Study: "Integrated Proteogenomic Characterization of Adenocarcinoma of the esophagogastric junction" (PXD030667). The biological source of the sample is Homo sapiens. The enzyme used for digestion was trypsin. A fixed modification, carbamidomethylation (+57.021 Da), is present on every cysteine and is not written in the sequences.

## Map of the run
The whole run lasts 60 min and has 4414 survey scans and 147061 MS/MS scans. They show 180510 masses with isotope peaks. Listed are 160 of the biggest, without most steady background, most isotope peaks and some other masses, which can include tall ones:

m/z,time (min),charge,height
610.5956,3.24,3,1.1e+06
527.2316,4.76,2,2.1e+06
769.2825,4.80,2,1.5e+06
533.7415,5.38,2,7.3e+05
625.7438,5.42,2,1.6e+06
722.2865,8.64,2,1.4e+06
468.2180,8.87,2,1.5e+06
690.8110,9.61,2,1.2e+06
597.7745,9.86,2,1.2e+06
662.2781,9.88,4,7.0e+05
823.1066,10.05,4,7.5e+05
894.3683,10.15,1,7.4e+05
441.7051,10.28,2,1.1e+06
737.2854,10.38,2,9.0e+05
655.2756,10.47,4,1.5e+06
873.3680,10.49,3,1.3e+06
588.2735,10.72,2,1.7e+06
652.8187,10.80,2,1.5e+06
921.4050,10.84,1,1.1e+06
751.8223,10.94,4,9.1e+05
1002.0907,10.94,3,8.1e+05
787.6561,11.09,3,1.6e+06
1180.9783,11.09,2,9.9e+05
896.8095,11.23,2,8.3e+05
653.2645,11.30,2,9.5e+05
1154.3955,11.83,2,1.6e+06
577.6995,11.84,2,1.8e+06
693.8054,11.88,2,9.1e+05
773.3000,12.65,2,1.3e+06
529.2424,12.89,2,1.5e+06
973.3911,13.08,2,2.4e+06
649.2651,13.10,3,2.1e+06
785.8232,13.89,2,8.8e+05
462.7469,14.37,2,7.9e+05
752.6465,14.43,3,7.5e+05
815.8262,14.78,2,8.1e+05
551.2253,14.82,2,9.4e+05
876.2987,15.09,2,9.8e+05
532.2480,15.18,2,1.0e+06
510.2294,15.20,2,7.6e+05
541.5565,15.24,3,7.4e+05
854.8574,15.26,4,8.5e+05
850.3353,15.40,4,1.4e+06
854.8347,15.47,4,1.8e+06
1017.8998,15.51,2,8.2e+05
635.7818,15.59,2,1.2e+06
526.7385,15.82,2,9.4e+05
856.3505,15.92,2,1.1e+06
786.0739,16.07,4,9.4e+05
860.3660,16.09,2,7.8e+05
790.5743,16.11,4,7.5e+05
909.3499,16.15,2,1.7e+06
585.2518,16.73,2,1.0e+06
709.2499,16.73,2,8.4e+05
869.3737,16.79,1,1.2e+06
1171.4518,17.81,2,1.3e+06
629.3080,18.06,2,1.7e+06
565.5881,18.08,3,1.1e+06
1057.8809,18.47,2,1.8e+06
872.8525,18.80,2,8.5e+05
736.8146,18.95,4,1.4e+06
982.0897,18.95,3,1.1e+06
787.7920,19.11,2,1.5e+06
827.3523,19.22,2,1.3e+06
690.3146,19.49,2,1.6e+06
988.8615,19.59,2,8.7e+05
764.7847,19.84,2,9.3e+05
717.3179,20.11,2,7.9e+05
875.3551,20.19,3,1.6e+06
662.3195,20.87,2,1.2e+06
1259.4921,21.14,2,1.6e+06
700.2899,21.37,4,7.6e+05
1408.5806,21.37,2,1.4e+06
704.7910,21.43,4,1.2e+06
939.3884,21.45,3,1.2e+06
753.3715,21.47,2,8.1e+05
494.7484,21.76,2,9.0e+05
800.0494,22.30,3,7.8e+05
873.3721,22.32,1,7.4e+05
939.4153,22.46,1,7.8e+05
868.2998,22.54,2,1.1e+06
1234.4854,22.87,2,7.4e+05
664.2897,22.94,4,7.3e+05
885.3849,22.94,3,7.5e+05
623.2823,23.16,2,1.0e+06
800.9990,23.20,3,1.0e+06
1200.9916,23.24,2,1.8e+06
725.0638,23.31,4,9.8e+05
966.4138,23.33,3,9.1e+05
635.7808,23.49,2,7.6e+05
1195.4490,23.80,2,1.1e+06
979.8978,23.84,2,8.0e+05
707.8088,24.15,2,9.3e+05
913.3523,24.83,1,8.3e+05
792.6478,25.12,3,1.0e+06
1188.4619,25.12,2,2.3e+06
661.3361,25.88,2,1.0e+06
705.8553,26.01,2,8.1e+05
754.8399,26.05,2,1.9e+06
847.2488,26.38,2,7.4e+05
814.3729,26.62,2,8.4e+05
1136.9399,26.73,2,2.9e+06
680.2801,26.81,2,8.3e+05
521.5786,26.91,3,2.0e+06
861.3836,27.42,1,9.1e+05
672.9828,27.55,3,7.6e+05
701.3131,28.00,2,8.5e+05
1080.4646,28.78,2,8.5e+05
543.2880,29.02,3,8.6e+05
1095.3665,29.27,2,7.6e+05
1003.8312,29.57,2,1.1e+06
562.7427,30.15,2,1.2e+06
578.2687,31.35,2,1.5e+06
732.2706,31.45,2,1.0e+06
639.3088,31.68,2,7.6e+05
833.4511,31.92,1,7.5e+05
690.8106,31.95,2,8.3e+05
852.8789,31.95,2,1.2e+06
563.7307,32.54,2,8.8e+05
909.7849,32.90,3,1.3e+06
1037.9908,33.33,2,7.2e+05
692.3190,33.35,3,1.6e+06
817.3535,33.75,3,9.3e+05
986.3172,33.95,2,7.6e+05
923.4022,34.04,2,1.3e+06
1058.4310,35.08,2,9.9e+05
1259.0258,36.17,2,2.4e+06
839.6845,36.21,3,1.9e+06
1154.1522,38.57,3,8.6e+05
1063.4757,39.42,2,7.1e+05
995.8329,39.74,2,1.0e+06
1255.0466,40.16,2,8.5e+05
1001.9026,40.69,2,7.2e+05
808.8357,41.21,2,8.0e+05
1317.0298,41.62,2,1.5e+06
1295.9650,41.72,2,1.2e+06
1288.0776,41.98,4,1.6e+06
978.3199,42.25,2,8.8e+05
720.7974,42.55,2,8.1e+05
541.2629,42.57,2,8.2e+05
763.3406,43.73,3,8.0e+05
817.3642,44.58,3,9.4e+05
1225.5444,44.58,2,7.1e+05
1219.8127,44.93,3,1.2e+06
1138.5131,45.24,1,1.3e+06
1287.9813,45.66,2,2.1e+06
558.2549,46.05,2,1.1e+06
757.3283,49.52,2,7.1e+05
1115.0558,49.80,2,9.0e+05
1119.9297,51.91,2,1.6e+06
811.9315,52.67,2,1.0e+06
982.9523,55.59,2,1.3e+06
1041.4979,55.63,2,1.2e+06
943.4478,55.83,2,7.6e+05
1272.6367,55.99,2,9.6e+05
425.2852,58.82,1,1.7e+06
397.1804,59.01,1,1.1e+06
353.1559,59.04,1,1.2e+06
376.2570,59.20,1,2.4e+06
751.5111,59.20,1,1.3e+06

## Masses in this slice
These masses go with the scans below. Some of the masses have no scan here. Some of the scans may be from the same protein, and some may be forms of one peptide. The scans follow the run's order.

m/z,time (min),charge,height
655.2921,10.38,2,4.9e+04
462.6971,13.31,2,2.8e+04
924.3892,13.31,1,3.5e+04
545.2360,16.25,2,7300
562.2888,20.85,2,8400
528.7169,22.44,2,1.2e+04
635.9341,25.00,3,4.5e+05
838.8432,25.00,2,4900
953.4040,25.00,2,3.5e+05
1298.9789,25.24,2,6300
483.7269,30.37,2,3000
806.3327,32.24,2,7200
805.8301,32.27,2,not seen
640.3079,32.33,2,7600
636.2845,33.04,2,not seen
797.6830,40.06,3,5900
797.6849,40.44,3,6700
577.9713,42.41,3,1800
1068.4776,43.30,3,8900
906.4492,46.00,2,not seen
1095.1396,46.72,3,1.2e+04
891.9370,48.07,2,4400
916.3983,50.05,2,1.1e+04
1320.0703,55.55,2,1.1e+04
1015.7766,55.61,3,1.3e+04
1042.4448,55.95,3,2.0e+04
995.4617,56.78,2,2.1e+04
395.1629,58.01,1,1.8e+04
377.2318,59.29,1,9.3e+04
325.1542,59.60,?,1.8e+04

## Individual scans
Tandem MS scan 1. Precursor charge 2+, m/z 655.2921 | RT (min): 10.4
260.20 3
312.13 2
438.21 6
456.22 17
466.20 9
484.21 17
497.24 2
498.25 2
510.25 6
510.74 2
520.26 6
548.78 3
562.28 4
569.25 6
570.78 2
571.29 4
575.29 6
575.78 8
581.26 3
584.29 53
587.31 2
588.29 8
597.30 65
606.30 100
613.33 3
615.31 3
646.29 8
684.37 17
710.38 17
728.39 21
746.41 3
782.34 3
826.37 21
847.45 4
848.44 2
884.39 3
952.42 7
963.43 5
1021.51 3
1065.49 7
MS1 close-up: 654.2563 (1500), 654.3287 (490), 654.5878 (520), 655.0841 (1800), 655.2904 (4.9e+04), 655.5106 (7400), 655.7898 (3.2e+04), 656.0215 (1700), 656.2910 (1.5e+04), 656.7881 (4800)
Leading candidate: ATSSHPNSTS[Phospho]LK, probability 0.70; or ATSSHPNST[Phospho]SLK, probability 0.25
These differ only in where the modification sits.
Protein: E3 ubiquitin/ISG15 ligase TRIM25 (TRIM25, Q14258)
Fragment ions under the best match: 260.20 -> y2; 826.37 -> y7; 963.43 -> y8; 569.25 -> y10^2; 484.21 -> b5; 782.34 -> b8; 728.39 -> y7-H3PO4; 520.26 -> y10-H3PO4^2; 570.78 -> y11-H3PO4^2; 466.20 -> b5-H2O; 952.42 -> b10-H3PO4; 1065.49 -> b11-H3PO4; 456.22 -> a5; 606.30 -> p-H3PO4^2; 646.29 -> p-H2O^2; 312.13 -> internal-SSH

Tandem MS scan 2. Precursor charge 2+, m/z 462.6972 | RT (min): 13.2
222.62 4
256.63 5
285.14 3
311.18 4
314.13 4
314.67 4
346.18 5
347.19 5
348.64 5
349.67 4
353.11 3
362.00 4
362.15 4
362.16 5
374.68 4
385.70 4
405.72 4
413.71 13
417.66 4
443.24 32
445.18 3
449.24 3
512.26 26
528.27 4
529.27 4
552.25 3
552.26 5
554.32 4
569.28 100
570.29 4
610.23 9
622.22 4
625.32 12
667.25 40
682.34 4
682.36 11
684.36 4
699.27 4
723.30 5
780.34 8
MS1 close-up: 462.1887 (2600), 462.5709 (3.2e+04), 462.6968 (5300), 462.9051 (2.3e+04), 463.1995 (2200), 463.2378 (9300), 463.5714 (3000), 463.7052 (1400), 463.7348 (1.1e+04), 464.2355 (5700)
Leading candidate: GSLGS[Phospho]PGNR, probability 0.99
Protein: Harmonin (USH1C, Q9Y6N9)
Fragment ions: 346.18 -> y3; 443.24 -> y4; 610.23 -> y5; 667.25 -> y6; 780.34 -> y7; 512.26 -> y5-H3PO4; 569.28 -> y6-H3PO4; 285.14 -> y6-H3PO4^2; 682.36 -> y7-H3PO4; 413.71 -> p-H3PO4^2

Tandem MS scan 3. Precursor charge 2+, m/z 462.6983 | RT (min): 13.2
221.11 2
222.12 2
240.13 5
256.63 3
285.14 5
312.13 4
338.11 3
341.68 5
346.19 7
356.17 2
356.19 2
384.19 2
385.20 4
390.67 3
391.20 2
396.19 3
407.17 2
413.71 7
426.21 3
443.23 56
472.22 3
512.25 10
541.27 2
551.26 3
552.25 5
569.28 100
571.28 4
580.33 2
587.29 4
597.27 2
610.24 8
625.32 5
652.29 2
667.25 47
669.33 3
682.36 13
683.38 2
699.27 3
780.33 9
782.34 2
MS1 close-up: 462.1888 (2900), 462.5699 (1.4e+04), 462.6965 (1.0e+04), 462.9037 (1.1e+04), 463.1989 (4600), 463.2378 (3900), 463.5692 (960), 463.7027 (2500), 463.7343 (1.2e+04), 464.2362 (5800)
Same precursor as scan 2 and at about the same time. The peaks in common include scan 2's y3, y4, y5, y6 and y7.
Leading candidate: GSLGS[Phospho]PGNR, probability 0.99
Protein: Harmonin (USH1C, Q9Y6N9)
Fragment ions: 346.19 -> y3; 443.23 -> y4; 222.12 -> y4^2; 610.24 -> y5; 667.25 -> y6; 780.33 -> y7; 390.67 -> y7^2; 426.21 -> y4-NH3; 512.25 -> y5-H3PO4; 256.63 -> y5-H3PO4^2; 569.28 -> y6-H3PO4; 285.14 -> y6-H3PO4^2; 682.36 -> y7-H3PO4; 341.68 -> y7-H3PO4^2; 385.20 -> y8-H3PO4^2; 240.13 -> b3-H2O; 384.19 -> b5-H3PO4; 413.71 -> p-H3PO4^2; 338.11 -> internal-LGS[Phospho]

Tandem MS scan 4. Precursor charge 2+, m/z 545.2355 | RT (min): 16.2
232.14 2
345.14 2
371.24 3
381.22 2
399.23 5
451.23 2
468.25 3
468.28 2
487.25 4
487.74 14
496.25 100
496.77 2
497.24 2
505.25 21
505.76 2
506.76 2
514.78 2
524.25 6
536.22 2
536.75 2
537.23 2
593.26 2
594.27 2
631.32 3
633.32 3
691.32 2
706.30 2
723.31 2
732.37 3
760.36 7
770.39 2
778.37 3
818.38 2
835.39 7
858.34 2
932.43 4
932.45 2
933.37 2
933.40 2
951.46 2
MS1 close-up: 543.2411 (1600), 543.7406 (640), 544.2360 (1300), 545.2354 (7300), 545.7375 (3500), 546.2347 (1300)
Leading candidate: RIES[Phospho]YEGR, probability 0.99
Protein: STARD3 N-terminal-like protein (STARD3NL, O95772)
Fragment ions: 232.14 -> y2; 524.25 -> y4; 933.37 -> y7; 399.23 -> b3; 858.34 -> b6; 593.26 -> y5-H3PO4; 835.39 -> y7-H3PO4; 381.22 -> b3-H2O; 468.25 -> b4-H3PO4; 631.32 -> b5-H3PO4; 760.36 -> b6-H3PO4; 371.24 -> a3; 496.25 -> p-H3PO4^2

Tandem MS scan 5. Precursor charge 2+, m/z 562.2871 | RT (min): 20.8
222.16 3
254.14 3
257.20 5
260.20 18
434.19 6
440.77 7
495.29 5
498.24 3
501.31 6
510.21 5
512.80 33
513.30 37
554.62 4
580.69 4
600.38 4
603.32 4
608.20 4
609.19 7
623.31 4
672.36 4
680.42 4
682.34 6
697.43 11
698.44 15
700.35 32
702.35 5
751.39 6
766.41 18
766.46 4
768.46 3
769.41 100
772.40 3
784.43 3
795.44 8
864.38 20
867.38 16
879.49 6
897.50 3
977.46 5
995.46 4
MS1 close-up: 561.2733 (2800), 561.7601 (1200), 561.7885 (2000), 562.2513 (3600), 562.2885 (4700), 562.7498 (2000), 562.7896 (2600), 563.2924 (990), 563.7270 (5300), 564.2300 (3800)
Leading candidate: KKPS[Phospho]LDDLK, probability 0.99
Protein: Probable E3 ubiquitin-protein ligase HERC4 (HERC4, Q5GLZ8)
Fragment ions: 260.20 -> y2; 603.32 -> y5; 867.38 -> y7; 434.19 -> y7^2; 995.46 -> y8; 498.24 -> y8^2; 257.20 -> b2; 864.38 -> b7; 977.46 -> b8; 672.36 -> y6-H3PO4; 769.41 -> y7-H3PO4; 897.50 -> y8-H3PO4; 766.41 -> b7-H3PO4; 879.49 -> b8-H3PO4; 513.30 -> p-H3PO4^2

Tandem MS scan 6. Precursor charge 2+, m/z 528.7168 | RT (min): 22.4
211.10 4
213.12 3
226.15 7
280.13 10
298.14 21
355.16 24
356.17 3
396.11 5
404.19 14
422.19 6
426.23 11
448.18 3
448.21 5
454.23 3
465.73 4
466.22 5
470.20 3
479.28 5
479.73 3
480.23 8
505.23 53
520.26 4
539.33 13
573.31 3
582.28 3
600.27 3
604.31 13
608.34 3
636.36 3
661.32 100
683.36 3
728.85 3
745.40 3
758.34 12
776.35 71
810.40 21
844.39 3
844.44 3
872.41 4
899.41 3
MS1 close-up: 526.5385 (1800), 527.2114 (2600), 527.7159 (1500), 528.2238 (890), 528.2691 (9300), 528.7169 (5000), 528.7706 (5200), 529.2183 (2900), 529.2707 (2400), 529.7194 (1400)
Leading candidate: S[Phospho]LDGVTNDR, probability 0.99
Protein: 7-dehydrocholesterol reductase (DHCR7, Q9UBM7)
Fragment ions: 404.19 -> y3; 505.23 -> y4; 604.31 -> y5; 661.32 -> y6; 776.35 -> y7; 396.11 -> b3; 758.34 -> y7-H2O; 872.41 -> y8-NH3; 298.14 -> b3-H3PO4; 355.16 -> b4-H3PO4; 454.23 -> b5-H3PO4; 479.73 -> p-H3PO4^2

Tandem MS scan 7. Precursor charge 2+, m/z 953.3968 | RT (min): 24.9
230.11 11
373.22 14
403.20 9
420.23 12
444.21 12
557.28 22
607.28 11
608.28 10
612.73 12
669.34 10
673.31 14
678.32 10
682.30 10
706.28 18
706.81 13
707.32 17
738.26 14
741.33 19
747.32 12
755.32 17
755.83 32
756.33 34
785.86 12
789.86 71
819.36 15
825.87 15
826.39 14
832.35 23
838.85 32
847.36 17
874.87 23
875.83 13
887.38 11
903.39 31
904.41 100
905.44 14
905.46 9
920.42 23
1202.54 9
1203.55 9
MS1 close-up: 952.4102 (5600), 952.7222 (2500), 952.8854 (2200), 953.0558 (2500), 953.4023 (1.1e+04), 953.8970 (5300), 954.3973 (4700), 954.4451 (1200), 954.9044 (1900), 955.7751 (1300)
Leading candidate: ASAPS[Phospho]PNAQVACDHCLK, probability 0.99
Protein: E3 ubiquitin/ISG15 ligase TRIM25 (TRIM25, Q14258)
Fragment ions: 420.23 -> y3; 557.28 -> y4; 832.35 -> y6; 903.39 -> y7; 706.81 -> y12^2; 838.85 -> y14^2; 230.11 -> b3; 403.20 -> y3-NH3; 741.33 -> y13-H3PO4^2; 789.86 -> y14-H3PO4^2; 607.28 -> b7-H3PO4; 678.32 -> b8-H3PO4; 905.44 -> b10-H3PO4; 904.41 -> p-H3PO4^2; 707.32 -> y12^2 isotope

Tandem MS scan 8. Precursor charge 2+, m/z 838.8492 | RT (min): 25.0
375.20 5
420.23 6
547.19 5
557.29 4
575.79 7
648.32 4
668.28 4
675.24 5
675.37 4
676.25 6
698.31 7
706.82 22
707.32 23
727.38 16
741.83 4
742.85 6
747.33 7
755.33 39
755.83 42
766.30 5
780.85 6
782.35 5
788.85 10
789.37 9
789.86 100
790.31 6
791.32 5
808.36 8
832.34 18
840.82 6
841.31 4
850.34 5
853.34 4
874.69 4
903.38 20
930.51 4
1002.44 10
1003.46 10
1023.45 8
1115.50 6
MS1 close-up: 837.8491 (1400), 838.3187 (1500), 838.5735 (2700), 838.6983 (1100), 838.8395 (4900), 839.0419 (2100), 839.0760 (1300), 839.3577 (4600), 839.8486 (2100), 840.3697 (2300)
Compared with scan 7, the neutral mass is about 229.10 Da lighter. The two peak together, so the shorter may have broken off the longer in the ion source. Recurring here: that scan's y3, y4, y6, y7 and y12^2.
Leading candidate: PS[Phospho]PNAQVACDHCLK, probability 0.99
Protein: E3 ubiquitin/ISG15 ligase TRIM25 (TRIM25, Q14258)
Fragment ions: 420.23 -> y3; 557.29 -> y4; 832.34 -> y6; 903.38 -> y7; 1002.44 -> y8; 706.82 -> y12^2; 790.31 -> y13^2; 547.19 -> b5; 675.24 -> b6; 698.31 -> y12-NH3^2; 789.86 -> p-H3PO4^2; 707.32 -> y12^2 isotope

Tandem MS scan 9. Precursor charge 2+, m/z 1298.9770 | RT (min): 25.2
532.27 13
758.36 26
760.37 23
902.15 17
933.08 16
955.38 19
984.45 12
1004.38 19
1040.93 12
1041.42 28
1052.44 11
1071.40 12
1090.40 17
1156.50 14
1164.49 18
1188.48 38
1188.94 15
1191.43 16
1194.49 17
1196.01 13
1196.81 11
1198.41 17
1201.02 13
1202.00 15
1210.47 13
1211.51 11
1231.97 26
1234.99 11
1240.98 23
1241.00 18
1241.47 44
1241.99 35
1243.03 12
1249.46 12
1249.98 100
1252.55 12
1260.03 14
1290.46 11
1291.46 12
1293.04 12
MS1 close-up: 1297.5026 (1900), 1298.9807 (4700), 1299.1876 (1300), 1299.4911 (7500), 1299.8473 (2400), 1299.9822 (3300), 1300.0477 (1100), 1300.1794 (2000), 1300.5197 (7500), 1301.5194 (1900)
Leading candidate: SESDGNPTTEDES[Phospho]SRS[Phospho]PEDLER, probability 0.15; or SESDGNPTTEDESS[Phospho]RS[Phospho]PEDLER, probability 0.15; or SESDGNPTT[Phospho]EDESSRS[Phospho]PEDLER, probability 0.10; or SESDGNPT[Phospho]TEDESSRS[Phospho]PEDLER, probability 0.10
These differ only in where the modification sits.
Protein: Homeobox protein SIX5 (SIX5, Q8N196), if the peptide is right
Fragment ions under the best match: 532.27 -> y4; 758.36 -> y6; 1004.38 -> y16^2; 955.38 -> y16-H3PO4^2; 1040.93 -> y18-H3PO4^2; 1249.98 -> p-H3PO4^2; 1290.46 -> p-NH3^2; 1041.42 -> y18-H3PO4^2 isotope

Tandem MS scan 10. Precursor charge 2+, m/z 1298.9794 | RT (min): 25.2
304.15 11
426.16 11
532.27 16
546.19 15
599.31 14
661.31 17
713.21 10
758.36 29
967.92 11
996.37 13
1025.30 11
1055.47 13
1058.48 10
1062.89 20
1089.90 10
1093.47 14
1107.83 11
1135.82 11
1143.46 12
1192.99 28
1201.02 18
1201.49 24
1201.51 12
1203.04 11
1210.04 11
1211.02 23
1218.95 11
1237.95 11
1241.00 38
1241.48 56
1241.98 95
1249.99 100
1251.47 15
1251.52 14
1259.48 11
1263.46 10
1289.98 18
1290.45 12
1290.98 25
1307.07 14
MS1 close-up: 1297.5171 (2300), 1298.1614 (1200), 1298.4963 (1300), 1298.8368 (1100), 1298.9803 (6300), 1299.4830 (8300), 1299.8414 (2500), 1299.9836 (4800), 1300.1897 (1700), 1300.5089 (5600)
Leading candidate: S[Phospho]ESDGNPTTEDESSRS[Phospho]PEDLER, probability 0.15; or SES[Phospho]DGNPTTEDESSRS[Phospho]PEDLER, probability 0.05; or SESDGNPTTEDESS[Phospho]RS[Phospho]PEDLER, probability 0.05; or SESDGNPTTEDES[Phospho]SRS[Phospho]PEDLER, probability 0.05
These differ only in where the modification sits.
Protein: Homeobox protein SIX5 (SIX5, Q8N196), if the peptide is right
Fragment ions under the best match: 532.27 -> y4; 661.31 -> y5; 758.36 -> y6; 1249.99 -> p-H3PO4^2; 1289.98 -> p-H2O^2; 1290.45 -> p-NH3^2

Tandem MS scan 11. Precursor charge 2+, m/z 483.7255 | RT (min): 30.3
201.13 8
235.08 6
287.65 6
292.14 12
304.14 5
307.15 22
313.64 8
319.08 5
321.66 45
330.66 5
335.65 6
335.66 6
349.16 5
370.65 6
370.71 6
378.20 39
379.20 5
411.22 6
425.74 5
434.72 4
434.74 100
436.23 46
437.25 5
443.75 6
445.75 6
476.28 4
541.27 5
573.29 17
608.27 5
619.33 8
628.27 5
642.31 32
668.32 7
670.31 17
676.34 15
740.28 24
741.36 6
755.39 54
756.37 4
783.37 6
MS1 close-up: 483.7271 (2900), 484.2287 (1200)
Leading candidate: ILS[Phospho]HGGFR, probability 0.99
Protein: Interleukin enhancer-binding factor 2 (ILF2, Q12905)
Fragment ions: 379.20 -> y3; 436.23 -> y4; 573.29 -> y5; 740.28 -> y6; 370.65 -> y6^2; 642.31 -> y6-H3PO4; 321.66 -> y6-H3PO4^2; 755.39 -> y7-H3PO4; 378.20 -> y7-H3PO4^2; 434.74 -> p-H3PO4^2

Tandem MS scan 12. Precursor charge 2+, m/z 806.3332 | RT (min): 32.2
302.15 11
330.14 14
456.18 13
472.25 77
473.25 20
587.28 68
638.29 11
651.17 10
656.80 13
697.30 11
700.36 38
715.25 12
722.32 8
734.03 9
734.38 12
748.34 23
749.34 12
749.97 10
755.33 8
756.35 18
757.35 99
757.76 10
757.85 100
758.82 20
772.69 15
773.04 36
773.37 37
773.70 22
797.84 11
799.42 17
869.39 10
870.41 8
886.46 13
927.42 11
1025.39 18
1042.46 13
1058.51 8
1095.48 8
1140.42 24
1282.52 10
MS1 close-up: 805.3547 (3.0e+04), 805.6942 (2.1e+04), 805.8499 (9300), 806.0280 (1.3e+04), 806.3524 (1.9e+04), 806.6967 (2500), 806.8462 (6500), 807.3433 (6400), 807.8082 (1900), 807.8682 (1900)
Leading candidate: SGGGAGS[Phospho]N[Deamidated]GSVLDPAER, probability 0.90
Protein: Isoform 2 of Plectin (PLEC, Q15149-2) (or a close relative)
Fragment ions: 472.25 -> y4; 587.28 -> y5; 700.36 -> y6; 799.42 -> y7; 886.46 -> y8; 1058.51 -> y10; 1282.52 -> y12; 330.14 -> b5; 1025.39 -> b12; 1140.42 -> b13; 656.80 -> y14-H3PO4^2; 456.18 -> b7-H3PO4; 651.17 -> b8-H2O; 715.25 -> b10-H3PO4; 927.42 -> b12-H3PO4; 757.35 -> p-H3PO4^2; 757.85 -> p-H3PO4^2 isotope

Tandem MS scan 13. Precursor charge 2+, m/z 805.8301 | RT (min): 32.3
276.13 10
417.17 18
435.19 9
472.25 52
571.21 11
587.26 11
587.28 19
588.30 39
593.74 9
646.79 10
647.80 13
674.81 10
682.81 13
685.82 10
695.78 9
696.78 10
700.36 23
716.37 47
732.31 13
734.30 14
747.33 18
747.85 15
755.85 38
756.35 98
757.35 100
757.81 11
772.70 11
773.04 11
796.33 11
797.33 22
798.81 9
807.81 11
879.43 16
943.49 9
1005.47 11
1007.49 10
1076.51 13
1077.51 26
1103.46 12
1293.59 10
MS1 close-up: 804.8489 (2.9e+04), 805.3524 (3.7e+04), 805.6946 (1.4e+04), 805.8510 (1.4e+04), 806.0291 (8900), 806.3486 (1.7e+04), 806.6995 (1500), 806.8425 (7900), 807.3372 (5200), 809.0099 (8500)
Compared with scan 12, this peptide measures about 1.01 Da lighter. Shared peaks include that scan's y4, y5 and y6.
Leading candidate: SGGGAGS[Phospho]NGSVLDPAER, probability 0.55; or SGGGAGSNGS[Phospho]VLDPAER, probability 0.25; or S[Phospho]GGGAGSNGSVLDPAER, probability 0.10
These differ only in where the modification sits.
Protein: Isoform 2 of Plectin (PLEC, Q15149-2) (or a close relative)
Fragment ions under the best match: 472.25 -> y4; 587.28 -> y5; 700.36 -> y6; 943.49 -> y9; 696.78 -> y14-NH3^2; 797.33 -> p-NH3^2

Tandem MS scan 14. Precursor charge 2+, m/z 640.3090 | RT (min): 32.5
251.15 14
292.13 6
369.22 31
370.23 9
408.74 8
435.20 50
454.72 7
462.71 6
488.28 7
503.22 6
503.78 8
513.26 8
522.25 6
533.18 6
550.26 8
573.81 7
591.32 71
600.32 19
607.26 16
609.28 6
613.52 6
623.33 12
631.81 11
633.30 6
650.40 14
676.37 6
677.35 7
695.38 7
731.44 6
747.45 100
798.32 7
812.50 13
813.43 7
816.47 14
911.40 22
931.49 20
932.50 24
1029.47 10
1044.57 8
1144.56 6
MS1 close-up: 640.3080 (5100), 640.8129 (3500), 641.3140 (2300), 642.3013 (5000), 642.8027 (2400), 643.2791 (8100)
Leading candidate: HLDS[Phospho]PPAIPPR, probability 0.99
Protein: Son of sevenless homolog 1 (SOS1, Q07889)
Fragment ions: 369.22 -> y3; 650.40 -> y6; 747.45 -> y7; 1029.47 -> y9; 251.15 -> b2; 533.18 -> b4; 798.32 -> b7; 911.40 -> b8; 816.47 -> y8-H3PO4; 408.74 -> y8-H3PO4^2; 931.49 -> y9-H3PO4; 1044.57 -> y10-H3PO4; 435.20 -> b4-H3PO4; 813.43 -> b8-H3PO4; 591.32 -> p-H3PO4^2; 631.81 -> p-NH3^2; 932.50 -> y9-H3PO4 isotope

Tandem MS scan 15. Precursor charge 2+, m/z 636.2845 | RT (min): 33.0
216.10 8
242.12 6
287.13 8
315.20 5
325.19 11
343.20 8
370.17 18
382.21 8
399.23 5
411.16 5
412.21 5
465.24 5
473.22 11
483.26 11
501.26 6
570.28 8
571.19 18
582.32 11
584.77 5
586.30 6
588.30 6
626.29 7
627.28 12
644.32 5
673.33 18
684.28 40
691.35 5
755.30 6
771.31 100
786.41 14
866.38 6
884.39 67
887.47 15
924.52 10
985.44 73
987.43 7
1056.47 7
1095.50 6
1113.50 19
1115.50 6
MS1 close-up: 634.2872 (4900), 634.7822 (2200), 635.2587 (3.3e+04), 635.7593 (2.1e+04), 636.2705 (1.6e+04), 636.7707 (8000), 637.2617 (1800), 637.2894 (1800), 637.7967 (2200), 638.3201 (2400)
Leading candidate: SAGATLSICS[Phospho]PK, probability 0.99
Protein: E3 ubiquitin/ISG15 ligase TRIM25 (TRIM25, Q14258)
Fragment ions: 411.16 -> y3; 571.19 -> y4; 684.28 -> y5; 771.31 -> y6; 884.39 -> y7; 985.44 -> y8; 1056.47 -> y9; 1113.50 -> y10; 216.10 -> b3; 287.13 -> b4; 501.26 -> b6; 588.30 -> b7; 473.22 -> y4-H3PO4; 586.30 -> y5-H3PO4; 673.33 -> y6-H3PO4; 786.41 -> y7-H3PO4; 866.38 -> y7-H2O; 887.47 -> y8-H3PO4; 1095.50 -> y10-H2O; 370.17 -> b5-H2O; 483.26 -> b6-H2O; 570.28 -> b7-H2O; 627.28 -> p-H2O^2; 343.20 -> internal-GATL

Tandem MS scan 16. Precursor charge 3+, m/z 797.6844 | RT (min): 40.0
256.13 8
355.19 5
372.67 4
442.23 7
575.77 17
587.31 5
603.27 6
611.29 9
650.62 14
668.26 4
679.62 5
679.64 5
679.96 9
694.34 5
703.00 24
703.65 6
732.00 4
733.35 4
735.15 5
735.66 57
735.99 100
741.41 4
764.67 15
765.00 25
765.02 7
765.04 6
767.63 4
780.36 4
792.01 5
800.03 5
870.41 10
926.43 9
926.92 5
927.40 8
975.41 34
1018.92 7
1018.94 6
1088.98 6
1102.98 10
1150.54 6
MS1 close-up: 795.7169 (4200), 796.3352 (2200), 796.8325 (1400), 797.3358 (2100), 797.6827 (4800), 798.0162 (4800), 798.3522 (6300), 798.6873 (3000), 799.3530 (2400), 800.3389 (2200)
Leading candidate: VSPASPAGS[Phospho]PSADFAVHGESLGDR, probability 0.45; or VSPASPAGSPS[Phospho]ADFAVHGESLGDR, probability 0.15
These differ only in where the modification sits.
Protein: Endosome-associated-trafficking regulator 1 (ENTR1, Q96C92), if the peptide is right
Fragment ions under the best match: 733.35 -> y7; 870.41 -> y8; 975.41 -> y19^2; 1018.94 -> y20^2; 1102.98 -> y22^2; 735.66 -> y22^3; 764.67 -> y23^3; 355.19 -> b4; 442.23 -> b5; 926.43 -> y19-H3PO4^2; 765.04 -> p-H3PO4^3; 792.01 -> p-NH3^3; 735.99 -> y22^3 isotope; 765.00 -> y23^3 isotope

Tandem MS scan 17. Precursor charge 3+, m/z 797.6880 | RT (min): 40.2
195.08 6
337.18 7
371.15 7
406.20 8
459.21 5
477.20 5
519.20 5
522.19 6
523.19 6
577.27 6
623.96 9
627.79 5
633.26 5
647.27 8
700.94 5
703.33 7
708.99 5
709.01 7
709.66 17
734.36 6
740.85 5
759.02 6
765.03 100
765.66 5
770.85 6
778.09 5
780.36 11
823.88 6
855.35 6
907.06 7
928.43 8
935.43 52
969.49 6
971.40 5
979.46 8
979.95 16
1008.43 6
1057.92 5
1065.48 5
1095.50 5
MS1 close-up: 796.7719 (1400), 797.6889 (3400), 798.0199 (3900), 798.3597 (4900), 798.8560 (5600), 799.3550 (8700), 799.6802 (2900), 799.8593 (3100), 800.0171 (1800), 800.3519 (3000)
Leading candidate: VS[Phospho]PASPAGSPSADFAVHGESLGDR, probability 0.50; or VSPAS[Phospho]PAGSPSADFAVHGESLGDR, probability 0.10
These differ only in where the modification sits.
Protein: Endosome-associated-trafficking regulator 1 (ENTR1, Q96C92), if the peptide is right
Fragment ions under the best match: 969.49 -> y9; 935.43 -> y19^2; 709.01 -> y22^3; 522.19 -> b5; 770.85 -> y15-NH3^2; 337.18 -> b4-H3PO4; 765.03 -> p-H3PO4^3; 371.15 -> internal-PSAD

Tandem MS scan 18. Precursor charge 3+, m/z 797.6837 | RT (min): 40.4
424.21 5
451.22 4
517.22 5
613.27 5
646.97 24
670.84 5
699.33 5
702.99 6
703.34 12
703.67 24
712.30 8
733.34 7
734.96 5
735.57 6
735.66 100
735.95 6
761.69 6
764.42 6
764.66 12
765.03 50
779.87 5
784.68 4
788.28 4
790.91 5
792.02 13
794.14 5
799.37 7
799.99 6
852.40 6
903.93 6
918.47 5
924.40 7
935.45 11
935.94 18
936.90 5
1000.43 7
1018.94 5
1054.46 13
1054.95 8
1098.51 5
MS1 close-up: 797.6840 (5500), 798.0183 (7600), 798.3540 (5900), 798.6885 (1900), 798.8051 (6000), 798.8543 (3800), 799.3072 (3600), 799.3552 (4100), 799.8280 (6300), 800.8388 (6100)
Leading candidate: VSPAS[Phospho]PAGSPSADFAVHGESLGDR, probability 0.35; or VSPASPAGS[Phospho]PSADFAVHGESLGDR, probability 0.10; or VSPASPAGSPSADFAVHGES[Phospho]LGDR, probability 0.10
These differ only in where the modification sits.
Protein: Endosome-associated-trafficking regulator 1 (ENTR1, Q96C92), if the peptide is right
Fragment ions under the best match: 733.34 -> y7; 935.45 -> y19^2; 1018.94 -> y20^2; 1054.46 -> y21^2; 735.66 -> y22^3; 764.66 -> y23^3; 852.40 -> y8-H2O; 424.21 -> b5-H3PO4; 1000.43 -> b11-H2O; 765.03 -> p-H3PO4^3; 792.02 -> p-NH3^3

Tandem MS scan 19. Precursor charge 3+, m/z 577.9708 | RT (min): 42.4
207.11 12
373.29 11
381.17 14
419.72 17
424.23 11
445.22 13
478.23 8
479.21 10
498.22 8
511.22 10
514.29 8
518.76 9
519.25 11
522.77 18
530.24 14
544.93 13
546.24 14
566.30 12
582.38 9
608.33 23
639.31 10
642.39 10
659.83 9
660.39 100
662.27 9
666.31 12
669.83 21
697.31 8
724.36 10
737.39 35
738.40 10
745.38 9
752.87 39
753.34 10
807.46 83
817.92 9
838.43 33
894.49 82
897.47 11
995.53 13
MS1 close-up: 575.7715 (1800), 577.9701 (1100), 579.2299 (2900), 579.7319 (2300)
Leading candidate: VKPAPDETSFSEALLK, probability 0.90
Protein: Interleukin enhancer-binding factor 2 (ILF2, Q12905)
Fragment ions: 660.39 -> y6; 807.46 -> y7; 894.49 -> y8; 995.53 -> y9; 752.87 -> y14^2; 608.33 -> b6; 737.39 -> b7; 838.43 -> b8; 419.72 -> b8^2; 659.83 -> y12-H2O^2

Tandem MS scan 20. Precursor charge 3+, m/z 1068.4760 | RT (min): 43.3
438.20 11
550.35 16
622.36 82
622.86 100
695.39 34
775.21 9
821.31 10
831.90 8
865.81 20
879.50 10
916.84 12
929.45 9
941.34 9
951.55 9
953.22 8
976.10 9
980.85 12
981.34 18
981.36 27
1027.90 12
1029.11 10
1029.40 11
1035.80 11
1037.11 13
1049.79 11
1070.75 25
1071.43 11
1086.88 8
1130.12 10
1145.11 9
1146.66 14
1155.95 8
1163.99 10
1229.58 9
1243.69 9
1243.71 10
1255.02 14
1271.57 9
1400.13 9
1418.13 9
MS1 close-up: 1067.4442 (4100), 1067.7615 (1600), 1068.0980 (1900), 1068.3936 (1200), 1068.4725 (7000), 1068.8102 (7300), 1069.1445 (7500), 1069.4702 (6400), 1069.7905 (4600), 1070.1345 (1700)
Leading candidate: AEPAS[Phospho]PDS[Phospho]PKGSSETETEPPVALAPGPAPTR, probability 0.40; or AEPASPDS[Phospho]PKGSS[Phospho]ETETEPPVALAPGPAPTR, probability 0.10; or AEPAS[Phospho]PDSPKGSS[Phospho]ETETEPPVALAPGPAPTR, probability 0.05; or AEPASPDS[Phospho]PKGS[Phospho]SETETEPPVALAPGPAPTR, probability 0.05
These differ only in where the modification sits.
Protein: Steroid hormone receptor ERR1 (ESRRA, P11474), if the peptide is right
Fragment ions under the best match: 695.39 -> y7; 879.50 -> y9; 1146.66 -> y12; 1243.71 -> y13; 622.36 -> y13^2; 1145.11 -> y23^2; 1418.13 -> y27^2; 865.81 -> b16^2; 980.85 -> b18^2; 1029.40 -> b19^2; 1255.02 -> b24^2; 438.20 -> b5-H3PO4; 981.36 -> b18^2 isotope

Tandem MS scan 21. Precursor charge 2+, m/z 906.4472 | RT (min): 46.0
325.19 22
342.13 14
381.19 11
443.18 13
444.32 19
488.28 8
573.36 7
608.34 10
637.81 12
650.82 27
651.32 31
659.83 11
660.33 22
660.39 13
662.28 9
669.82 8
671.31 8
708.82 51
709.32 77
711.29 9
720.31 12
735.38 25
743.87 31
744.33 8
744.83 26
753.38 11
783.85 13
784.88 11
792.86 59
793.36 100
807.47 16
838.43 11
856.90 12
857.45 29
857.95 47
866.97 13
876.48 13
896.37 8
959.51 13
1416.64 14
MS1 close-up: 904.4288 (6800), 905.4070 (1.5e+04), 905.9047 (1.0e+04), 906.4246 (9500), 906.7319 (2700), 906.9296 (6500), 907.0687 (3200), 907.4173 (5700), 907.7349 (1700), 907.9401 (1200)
Compared with scan 19, this peptide measures about 79.99 Da heavier. Recurring here: that scan's b6, b8, y6 and y7. Shifted by that mass, divided by the ion's charge: scan 19's y14^2 to 792.86.
Leading candidate: VKPAPDETS[Phospho]FSEALLK, probability 0.98
Protein: Interleukin enhancer-binding factor 2 (ILF2, Q12905)
Fragment ions: 444.32 -> y4; 573.36 -> y5; 660.39 -> y6; 807.47 -> y7; 1416.64 -> y12; 708.82 -> y12^2; 744.33 -> y13^2; 792.86 -> y14^2; 856.90 -> y15^2; 608.34 -> b6; 838.43 -> b8; 720.31 -> b13^2; 876.48 -> y8-H3PO4; 659.83 -> y12-H3PO4^2; 743.87 -> y14-H3PO4^2; 783.85 -> y14-H2O^2; 671.31 -> b13-H3PO4^2; 711.29 -> b13-H2O^2; 857.45 -> p-H3PO4^2; 342.13 -> internal-PDE; 443.18 -> internal-PDET; 709.32 -> y12^2 isotope; 793.36 -> y14^2 isotope; 857.95 -> p-H3PO4^2 isotope

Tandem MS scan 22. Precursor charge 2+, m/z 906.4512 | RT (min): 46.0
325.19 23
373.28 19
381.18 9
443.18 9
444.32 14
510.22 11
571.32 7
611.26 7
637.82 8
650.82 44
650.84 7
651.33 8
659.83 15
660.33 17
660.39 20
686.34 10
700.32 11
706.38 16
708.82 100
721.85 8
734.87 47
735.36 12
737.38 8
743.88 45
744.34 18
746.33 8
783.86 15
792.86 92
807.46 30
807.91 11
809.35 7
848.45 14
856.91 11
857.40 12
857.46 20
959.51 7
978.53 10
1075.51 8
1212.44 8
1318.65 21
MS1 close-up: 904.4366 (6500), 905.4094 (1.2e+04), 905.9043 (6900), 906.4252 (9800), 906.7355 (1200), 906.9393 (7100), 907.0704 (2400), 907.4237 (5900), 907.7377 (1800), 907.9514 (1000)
Same precursor as scan 21 and at about the same time. Shared peaks include that scan's y4, y6, y7, y12^2, y13^2, y14^2 and y15^2.
Leading candidate: VKPAPDETS[Phospho]FSEALLK, probability 0.75; or VKPAPDET[Phospho]SFSEALLK, probability 0.25
These differ only in where the modification sits.
Protein: Interleukin enhancer-binding factor 2 (ILF2, Q12905)
Fragment ions under the best match: 373.28 -> y3; 444.32 -> y4; 660.39 -> y6; 807.46 -> y7; 1075.51 -> y9; 708.82 -> y12^2; 744.34 -> y13^2; 792.86 -> y14^2; 856.91 -> y15^2; 737.38 -> b7; 1318.65 -> y12-H3PO4; 659.83 -> y12-H3PO4^2; 743.88 -> y14-H3PO4^2; 783.86 -> y14-H2O^2; 807.91 -> y15-H3PO4^2; 611.26 -> b11-H2O^2; 857.46 -> p-H3PO4^2; 381.18 -> internal-PAPD; 443.18 -> internal-PDET; 510.22 -> internal-PAPDE; 660.33 -> y12-H3PO4^2 isotope

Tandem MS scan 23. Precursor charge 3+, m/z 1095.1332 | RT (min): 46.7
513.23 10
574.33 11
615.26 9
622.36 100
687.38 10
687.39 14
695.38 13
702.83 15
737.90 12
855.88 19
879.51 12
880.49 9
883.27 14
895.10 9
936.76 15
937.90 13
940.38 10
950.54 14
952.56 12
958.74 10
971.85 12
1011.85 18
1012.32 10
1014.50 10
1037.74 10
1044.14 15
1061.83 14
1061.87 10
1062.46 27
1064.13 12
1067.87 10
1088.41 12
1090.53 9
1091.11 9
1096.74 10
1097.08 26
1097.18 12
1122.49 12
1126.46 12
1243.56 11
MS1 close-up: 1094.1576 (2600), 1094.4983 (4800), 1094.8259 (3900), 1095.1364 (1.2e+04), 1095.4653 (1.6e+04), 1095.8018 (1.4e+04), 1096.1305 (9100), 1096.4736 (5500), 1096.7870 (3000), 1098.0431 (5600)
Leading candidate: AEPAS[Phospho]PDS[Phospho]PKGSS[Phospho]ETETEPPVALAPGPAPTR, probability 0.10; or AEPAS[Phospho]PDS[Phospho]PKGS[Phospho]SETETEPPVALAPGPAPTR, probability 0.10; or AEPAS[Phospho]PDS[Phospho]PKGSSET[Phospho]ETEPPVALAPGPAPTR, probability 0.05; or AEPAS[Phospho]PDS[Phospho]PKGSSETET[Phospho]EPPVALAPGPAPTR, probability 0.05
These differ only in where the modification sits.
Protein: Steroid hormone receptor ERR1 (ESRRA, P11474), if the peptide is right
Fragment ions under the best match: 695.38 -> y7; 879.51 -> y9; 950.54 -> y10; 622.36 -> y13^2; 1012.32 -> b9; 971.85 -> b18-H3PO4^2; 1011.85 -> b18-H2O^2; 1062.46 -> p-H3PO4^3

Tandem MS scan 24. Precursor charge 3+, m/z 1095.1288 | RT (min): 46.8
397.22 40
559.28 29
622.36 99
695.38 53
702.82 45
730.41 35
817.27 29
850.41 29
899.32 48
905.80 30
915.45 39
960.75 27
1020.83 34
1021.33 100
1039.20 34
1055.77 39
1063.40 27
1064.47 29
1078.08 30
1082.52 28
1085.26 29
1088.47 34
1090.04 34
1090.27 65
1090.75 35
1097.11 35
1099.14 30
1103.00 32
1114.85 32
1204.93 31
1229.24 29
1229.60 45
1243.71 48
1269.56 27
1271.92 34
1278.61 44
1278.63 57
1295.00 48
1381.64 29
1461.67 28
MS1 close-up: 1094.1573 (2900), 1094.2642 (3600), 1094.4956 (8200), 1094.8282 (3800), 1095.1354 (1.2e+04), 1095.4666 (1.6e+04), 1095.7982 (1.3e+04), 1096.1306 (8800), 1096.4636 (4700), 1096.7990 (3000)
Leading candidate: AEPAS[Phospho]PDS[Phospho]PKGSS[Phospho]ETETEPPVALAPGPAPTR, probability 0.15; or AEPAS[Phospho]PDS[Phospho]PKGS[Phospho]SETETEPPVALAPGPAPTR, probability 0.15; or AEPAS[Phospho]PDS[Phospho]PKGSSET[Phospho]ETEPPVALAPGPAPTR, probability 0.10
These differ only in where the modification sits.
Protein: Steroid hormone receptor ERR1 (ESRRA, P11474), if the peptide is right
Fragment ions under the best match: 695.38 -> y7; 1243.71 -> y13; 622.36 -> y13^2; 905.80 -> b16^2; 1020.83 -> b18^2; 1295.00 -> b24^2; 817.27 -> b8-H3PO4

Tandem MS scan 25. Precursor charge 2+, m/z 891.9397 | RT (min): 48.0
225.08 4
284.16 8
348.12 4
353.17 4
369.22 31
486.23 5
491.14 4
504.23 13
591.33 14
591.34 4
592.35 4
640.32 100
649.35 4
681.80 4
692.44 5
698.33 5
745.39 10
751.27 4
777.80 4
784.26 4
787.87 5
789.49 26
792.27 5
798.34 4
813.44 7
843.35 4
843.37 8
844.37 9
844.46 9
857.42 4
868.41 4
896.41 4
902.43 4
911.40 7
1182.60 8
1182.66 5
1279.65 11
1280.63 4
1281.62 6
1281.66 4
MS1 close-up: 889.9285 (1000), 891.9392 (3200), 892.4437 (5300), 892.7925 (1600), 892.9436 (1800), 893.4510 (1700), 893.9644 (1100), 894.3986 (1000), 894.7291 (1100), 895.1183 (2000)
Leading candidate: TSISDPPES[Phospho]PPLLPPR, probability 0.90
Protein: Son of sevenless homolog 1 (SOS1, Q07889)
Fragment ions: 369.22 -> y3; 692.44 -> y6; 789.49 -> y7; 1182.60 -> y10; 1279.65 -> y11; 640.32 -> y11^2; 504.23 -> b5; 698.33 -> b7; 591.33 -> y11-H3PO4^2; 284.16 -> b3-H2O; 896.41 -> b9-H3PO4

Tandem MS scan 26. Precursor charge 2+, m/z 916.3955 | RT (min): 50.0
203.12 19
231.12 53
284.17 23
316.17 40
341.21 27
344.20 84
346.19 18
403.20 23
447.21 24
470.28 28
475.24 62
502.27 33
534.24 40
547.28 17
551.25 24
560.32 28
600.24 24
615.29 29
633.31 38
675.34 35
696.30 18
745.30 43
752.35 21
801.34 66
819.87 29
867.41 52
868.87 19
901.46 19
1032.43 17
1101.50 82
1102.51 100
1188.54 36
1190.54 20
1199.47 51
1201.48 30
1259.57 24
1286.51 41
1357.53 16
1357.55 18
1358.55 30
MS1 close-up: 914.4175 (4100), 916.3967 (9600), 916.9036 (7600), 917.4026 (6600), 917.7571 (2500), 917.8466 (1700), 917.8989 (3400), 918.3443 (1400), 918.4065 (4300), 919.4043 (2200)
Leading candidate: VMLMASPS[Phospho]MEDLYHK, probability 0.99
Protein: Cell division cycle and apoptosis regulator protein 1 (CCAR1, Q8IX12)
Fragment ions: 284.17 -> y2; 560.32 -> y4; 675.34 -> y5; 1199.47 -> y9; 600.24 -> y9^2; 1286.51 -> y10; 1357.55 -> y11; 801.34 -> y13^2; 231.12 -> b2; 344.20 -> b3; 475.24 -> b4; 633.31 -> b6; 1101.50 -> y9-H3PO4; 551.25 -> y9-H3PO4^2; 1188.54 -> y10-H3PO4; 1259.57 -> y11-H3PO4; 752.35 -> y13-H3PO4^2; 615.29 -> b6-H2O; 203.12 -> a2; 867.41 -> p-H3PO4^2; 316.17 -> internal-LMA; 403.20 -> internal-LMAS; 447.21 -> internal-MLMA; 1102.51 -> y9-H3PO4 isotope

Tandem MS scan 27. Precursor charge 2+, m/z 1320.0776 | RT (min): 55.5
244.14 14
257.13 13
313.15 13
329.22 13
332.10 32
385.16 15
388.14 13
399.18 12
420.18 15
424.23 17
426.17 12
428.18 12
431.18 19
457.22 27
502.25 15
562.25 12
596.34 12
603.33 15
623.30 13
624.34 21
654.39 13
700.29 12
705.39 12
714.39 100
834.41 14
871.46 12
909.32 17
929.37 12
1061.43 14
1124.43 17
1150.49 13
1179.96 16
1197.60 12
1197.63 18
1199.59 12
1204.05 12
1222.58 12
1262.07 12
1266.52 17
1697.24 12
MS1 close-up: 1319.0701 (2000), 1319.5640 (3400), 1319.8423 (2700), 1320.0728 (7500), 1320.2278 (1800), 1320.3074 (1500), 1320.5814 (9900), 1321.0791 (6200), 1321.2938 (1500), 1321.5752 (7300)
Leading candidate: AVSEDVSNGSSGSPS[Phospho]PGDTLPWNLGK via the M+1 peak, probability 0.20; or AVSEDVSNGSSGS[Phospho]PSPGDTLPWNLGK via the M+1 peak, probability 0.15; or AVSEDVSN[Deamidated]GSS[Phospho]GSPSPGDTLPWNLGK, probability 0.15
Protein: Isoform 2 of Plectin (PLEC, Q15149-2) (or a close relative), if the peptide is right
Fragment ions under the best match: 714.39 -> y6; 1197.63 -> y11; 929.37 -> b10-NH3

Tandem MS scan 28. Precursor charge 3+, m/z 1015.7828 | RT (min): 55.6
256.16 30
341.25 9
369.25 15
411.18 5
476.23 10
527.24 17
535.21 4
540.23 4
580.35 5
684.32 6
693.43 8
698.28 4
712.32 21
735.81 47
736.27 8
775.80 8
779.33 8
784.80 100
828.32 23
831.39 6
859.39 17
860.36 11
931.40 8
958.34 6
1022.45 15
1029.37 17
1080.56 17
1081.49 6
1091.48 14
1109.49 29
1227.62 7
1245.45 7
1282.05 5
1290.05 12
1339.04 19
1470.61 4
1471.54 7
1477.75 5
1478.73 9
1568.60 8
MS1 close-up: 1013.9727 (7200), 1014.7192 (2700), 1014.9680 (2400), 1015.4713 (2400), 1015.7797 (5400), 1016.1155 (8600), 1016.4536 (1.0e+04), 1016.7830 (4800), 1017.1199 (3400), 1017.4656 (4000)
Leading candidate: AALIPGGLSDGQFYSPPESEAGS[Phospho]EEAEEK, probability 0.90
Protein: STARD3 N-terminal-like protein (STARD3NL, O95772)
Fragment ions: 476.23 -> y4; 958.34 -> y8; 1029.37 -> y9; 1245.45 -> y11; 1471.54 -> y13; 736.27 -> y13^2; 1568.60 -> y14; 784.80 -> y14^2; 828.32 -> y15^2; 1339.04 -> y25^2; 256.16 -> b3; 369.25 -> b4; 580.35 -> b7; 693.43 -> b8; 1080.56 -> b12; 1227.62 -> b13; 860.36 -> y8-H3PO4; 931.40 -> y9-H3PO4; 1470.61 -> y14-H3PO4; 735.81 -> y14-H3PO4^2; 775.80 -> y14-H2O^2; 779.33 -> y15-H3PO4^2; 1290.05 -> y25-H3PO4^2; 341.25 -> a4; 411.18 -> internal-SPPE; 527.24 -> internal-PGGLSD; 540.23 -> internal-PPESE

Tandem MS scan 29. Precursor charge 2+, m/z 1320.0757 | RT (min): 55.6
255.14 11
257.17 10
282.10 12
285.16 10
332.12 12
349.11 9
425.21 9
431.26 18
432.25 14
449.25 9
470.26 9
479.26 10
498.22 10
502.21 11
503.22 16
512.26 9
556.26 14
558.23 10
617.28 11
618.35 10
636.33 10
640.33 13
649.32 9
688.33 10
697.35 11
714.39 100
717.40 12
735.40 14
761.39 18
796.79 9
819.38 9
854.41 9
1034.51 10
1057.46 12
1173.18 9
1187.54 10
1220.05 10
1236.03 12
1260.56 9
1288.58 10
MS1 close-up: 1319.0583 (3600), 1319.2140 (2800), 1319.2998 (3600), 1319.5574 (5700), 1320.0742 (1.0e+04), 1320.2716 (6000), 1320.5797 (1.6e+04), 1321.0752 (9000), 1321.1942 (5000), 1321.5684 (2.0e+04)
Leading candidate: AVSEDVSNGSSGSPS[Phospho]PGDTLPWNLGK via the M+1 peak, probability 0.25; or AVSEDVSNGSSGS[Phospho]PSPGDTLPWNLGK via the M+1 peak, probability 0.15; or AVSEDVSN[Deamidated]GS[Phospho]SGSPSPGDTLPWNLGK, probability 0.05; or AVSEDVSNGSSGSPSPGDT[Phospho]LPWNLGK via the M+1 peak, probability 0.05
Protein: Isoform 2 of Plectin (PLEC, Q15149-2) (or a close relative), if the peptide is right
Fragment ions under the best match: 431.26 -> y4; 714.39 -> y6; 502.21 -> b5; 688.33 -> b7; 697.35 -> y6-NH3; 285.16 -> internal-NLG

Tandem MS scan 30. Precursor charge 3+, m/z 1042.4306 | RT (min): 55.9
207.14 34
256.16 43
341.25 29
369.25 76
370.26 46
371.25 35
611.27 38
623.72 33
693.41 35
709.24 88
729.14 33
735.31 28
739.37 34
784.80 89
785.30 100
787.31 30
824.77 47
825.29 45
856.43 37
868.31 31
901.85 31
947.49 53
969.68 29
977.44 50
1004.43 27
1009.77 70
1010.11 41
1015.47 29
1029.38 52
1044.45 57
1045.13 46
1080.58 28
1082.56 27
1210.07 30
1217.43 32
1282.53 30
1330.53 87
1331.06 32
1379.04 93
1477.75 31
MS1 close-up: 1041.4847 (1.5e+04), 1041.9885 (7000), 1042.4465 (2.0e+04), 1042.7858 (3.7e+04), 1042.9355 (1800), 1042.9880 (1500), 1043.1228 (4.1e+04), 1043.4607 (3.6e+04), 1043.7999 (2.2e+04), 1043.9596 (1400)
Leading candidate: AALIPGGLSDGQFYSPPES[Phospho]EAGS[Phospho]EEAEEK, probability 0.40; or AALIPGGLSDGQFYS[Phospho]PPESEAGS[Phospho]EEAEEK, probability 0.15
These differ only in where the modification sits.
Protein: STARD3 N-terminal-like protein (STARD3NL, O95772), if the peptide is right
Fragment ions under the best match: 1029.38 -> y9; 824.77 -> y14^2; 868.31 -> y15^2; 1330.53 -> y24^2; 1379.04 -> y25^2; 369.25 -> b4; 1080.58 -> b12; 1477.75 -> b15; 1009.77 -> p-H3PO4^3

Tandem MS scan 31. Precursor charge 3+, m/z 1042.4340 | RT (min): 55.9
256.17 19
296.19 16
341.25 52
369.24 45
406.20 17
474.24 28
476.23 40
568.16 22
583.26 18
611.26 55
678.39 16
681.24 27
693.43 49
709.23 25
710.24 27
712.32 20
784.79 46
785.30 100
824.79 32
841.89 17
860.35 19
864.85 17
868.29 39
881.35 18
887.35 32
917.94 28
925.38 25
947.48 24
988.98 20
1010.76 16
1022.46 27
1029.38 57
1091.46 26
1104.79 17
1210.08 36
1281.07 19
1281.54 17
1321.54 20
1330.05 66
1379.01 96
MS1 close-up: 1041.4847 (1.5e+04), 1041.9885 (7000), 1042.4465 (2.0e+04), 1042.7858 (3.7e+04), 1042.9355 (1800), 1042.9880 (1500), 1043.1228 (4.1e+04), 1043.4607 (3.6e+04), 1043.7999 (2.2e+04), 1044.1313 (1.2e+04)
Relative to scan 28, the neutral mass is about 79.95 Da heavier. Shared peaks include scan 28's b3, b4, b8, y4, y9 and y14^2. Shifted by that mass, divided by the ion's charge: scan 28's y15^2 to 868.29, y25^2 to 1379.01.
Leading candidate: AALIPGGLSDGQFYS[Phospho]PPESEAGS[Phospho]EEAEEK, probability 0.70; or AALIPGGLSDGQFYSPPES[Phospho]EAGS[Phospho]EEAEEK, probability 0.10; or AALIPGGLS[Phospho]DGQFYSPPESEAGS[Phospho]EEAEEK, probability 0.05; or AALIPGGLSDGQFY[Phospho]SPPESEAGS[Phospho]EEAEEK, probability 0.05
These differ only in where the modification sits.
Protein: STARD3 N-terminal-like protein (STARD3NL, O95772)
Fragment ions under the best match: 476.23 -> y4; 1029.38 -> y9; 784.79 -> y14^2; 868.29 -> y15^2; 1379.01 -> y25^2; 256.17 -> b3; 369.24 -> b4; 693.43 -> b8; 860.35 -> y8-H3PO4; 1330.05 -> y25-H3PO4^2; 341.25 -> a4; 611.26 -> internal-PPESEA

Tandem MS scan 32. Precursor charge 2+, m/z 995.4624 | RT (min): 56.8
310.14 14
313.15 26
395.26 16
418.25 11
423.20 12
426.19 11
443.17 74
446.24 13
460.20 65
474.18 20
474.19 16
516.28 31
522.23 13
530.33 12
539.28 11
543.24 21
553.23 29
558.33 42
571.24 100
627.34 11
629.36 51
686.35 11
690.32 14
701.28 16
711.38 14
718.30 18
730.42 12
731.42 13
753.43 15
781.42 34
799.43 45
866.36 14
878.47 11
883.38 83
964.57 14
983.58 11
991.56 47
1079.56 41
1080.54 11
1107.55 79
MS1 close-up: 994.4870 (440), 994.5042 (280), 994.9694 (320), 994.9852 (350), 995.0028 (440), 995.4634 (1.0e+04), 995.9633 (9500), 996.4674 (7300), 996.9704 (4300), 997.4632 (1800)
Leading candidate: LPAYLATS[Phospho]PIPTEDQFF, probability 0.90
Protein: Phosphatidate phosphatase LPIN2 (LPIN2, Q92539)
Fragment ions: 313.15 -> y2; 883.38 -> y7; 558.33 -> b5; 629.36 -> b6; 730.42 -> b7; 1107.55 -> b10; 866.36 -> y7-NH3; 799.43 -> b8-H3PO4; 530.33 -> a5; 1079.56 -> a10; 443.17 -> internal-PTED; 516.28 -> internal-PAYLA; 571.24 -> internal-PTEDQ

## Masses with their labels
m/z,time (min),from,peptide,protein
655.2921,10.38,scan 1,ATSSHPNSTS[Phospho]LK (site uncertain),TRIM25
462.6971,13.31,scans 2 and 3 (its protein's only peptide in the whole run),GSLGS[Phospho]PGNR,USH1C (rests on one peptide)
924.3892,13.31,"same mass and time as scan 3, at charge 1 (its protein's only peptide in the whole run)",GSLGS[Phospho]PGNR,USH1C (rests on one peptide)
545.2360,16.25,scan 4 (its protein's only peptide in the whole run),RIES[Phospho]YEGR,STARD3NL (rests on one peptide)
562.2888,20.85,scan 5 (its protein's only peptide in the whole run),KKPS[Phospho]LDDLK,HERC4 (rests on one peptide)
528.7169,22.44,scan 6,S[Phospho]LDGVTNDR,DHCR7
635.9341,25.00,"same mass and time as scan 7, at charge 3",ASAPS[Phospho]PNAQVACDHCLK,TRIM25
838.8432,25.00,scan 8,PS[Phospho]PNAQVACDHCLK,TRIM25
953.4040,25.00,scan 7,ASAPS[Phospho]PNAQVACDHCLK,TRIM25
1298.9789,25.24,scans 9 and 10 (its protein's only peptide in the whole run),S[Phospho]ESDGNPTTEDESSRS[Phospho]PEDLER (only a guess),"SIX5, if the peptide is right (rests on one peptide)"
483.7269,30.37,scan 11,ILS[Phospho]HGGFR,ILF2
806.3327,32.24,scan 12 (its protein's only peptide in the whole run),SGGGAGS[Phospho]N[Deamidated]GSVLDPAER,PLEC (or a close relative) (rests on one peptide)
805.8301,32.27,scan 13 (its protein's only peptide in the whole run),SGGGAGS[Phospho]NGSVLDPAER (site uncertain),PLEC (or a close relative) (rests on one peptide)
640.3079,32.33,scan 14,HLDS[Phospho]PPAIPPR,SOS1
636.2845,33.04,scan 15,SAGATLSICS[Phospho]PK,TRIM25
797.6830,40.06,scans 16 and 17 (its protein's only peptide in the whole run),VS[Phospho]PASPAGSPSADFAVHGESLGDR (only a guess),"ENTR1, if the peptide is right (rests on one peptide)"
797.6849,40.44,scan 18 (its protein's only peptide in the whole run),VSPAS[Phospho]PAGSPSADFAVHGESLGDR (only a guess),"ENTR1, if the peptide is right (rests on one peptide)"
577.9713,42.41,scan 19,VKPAPDETSFSEALLK,ILF2
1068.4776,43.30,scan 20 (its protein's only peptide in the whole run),AEPAS[Phospho]PDS[Phospho]PKGSSETETEPPVALAPGPAPTR (only a guess),"ESRRA, if the peptide is right (rests on one peptide)"
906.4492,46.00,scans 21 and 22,VKPAPDETS[Phospho]FSEALLK,ILF2
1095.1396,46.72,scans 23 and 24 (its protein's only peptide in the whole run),AEPAS[Phospho]PDS[Phospho]PKGSS[Phospho]ETETEPPVALAPGPAPTR (only a guess),"ESRRA, if the peptide is right (rests on one peptide)"
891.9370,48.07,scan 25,TSISDPPES[Phospho]PPLLPPR,SOS1
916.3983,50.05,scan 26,VMLMASPS[Phospho]MEDLYHK,CCAR1
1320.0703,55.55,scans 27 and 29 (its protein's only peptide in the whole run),AVSEDVSNGSSGSPS[Phospho]PGDTLPWNLGK via the M+1 peak (only a guess),"PLEC (or a close relative), if the peptide is right (rests on one peptide)"
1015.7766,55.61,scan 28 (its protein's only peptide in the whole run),AALIPGGLSDGQFYSPPESEAGS[Phospho]EEAEEK,STARD3NL (rests on one peptide)
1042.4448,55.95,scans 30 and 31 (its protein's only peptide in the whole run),AALIPGGLSDGQFYS[Phospho]PPESEAGS[Phospho]EEAEEK (site uncertain),STARD3NL (rests on one peptide)
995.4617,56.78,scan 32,LPAYLATS[Phospho]PIPTEDQFF,LPIN2
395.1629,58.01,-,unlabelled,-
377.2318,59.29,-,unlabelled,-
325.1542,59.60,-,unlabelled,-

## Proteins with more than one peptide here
- Scans 1, 7, 8 and 15: 4 peptides of E3 ubiquitin/ISG15 ligase TRIM25 (TRIM25, Q14258). These scans cover residues 96-112, 426-437 and 619-630 of its 630 residues.
- Scans 4, 28 and 31: 2 peptides of STARD3 N-terminal-like protein (STARD3NL, O95772). These scans cover residues 36-43 and 196-224 of its 234 residues. Scan 30 may belong here too.
- Scans 11, 19, 21 and 22: 2 peptides of Interleukin enhancer-binding factor 2 (ILF2, Q12905). These scans cover residues 44-59 and 320-327 of its 390 residues.
- Scans 14 and 25: 2 peptides of Son of sevenless homolog 1 (SOS1, Q07889). These scans cover residues 1175-1185 and 1202-1217 of its 1333 residues.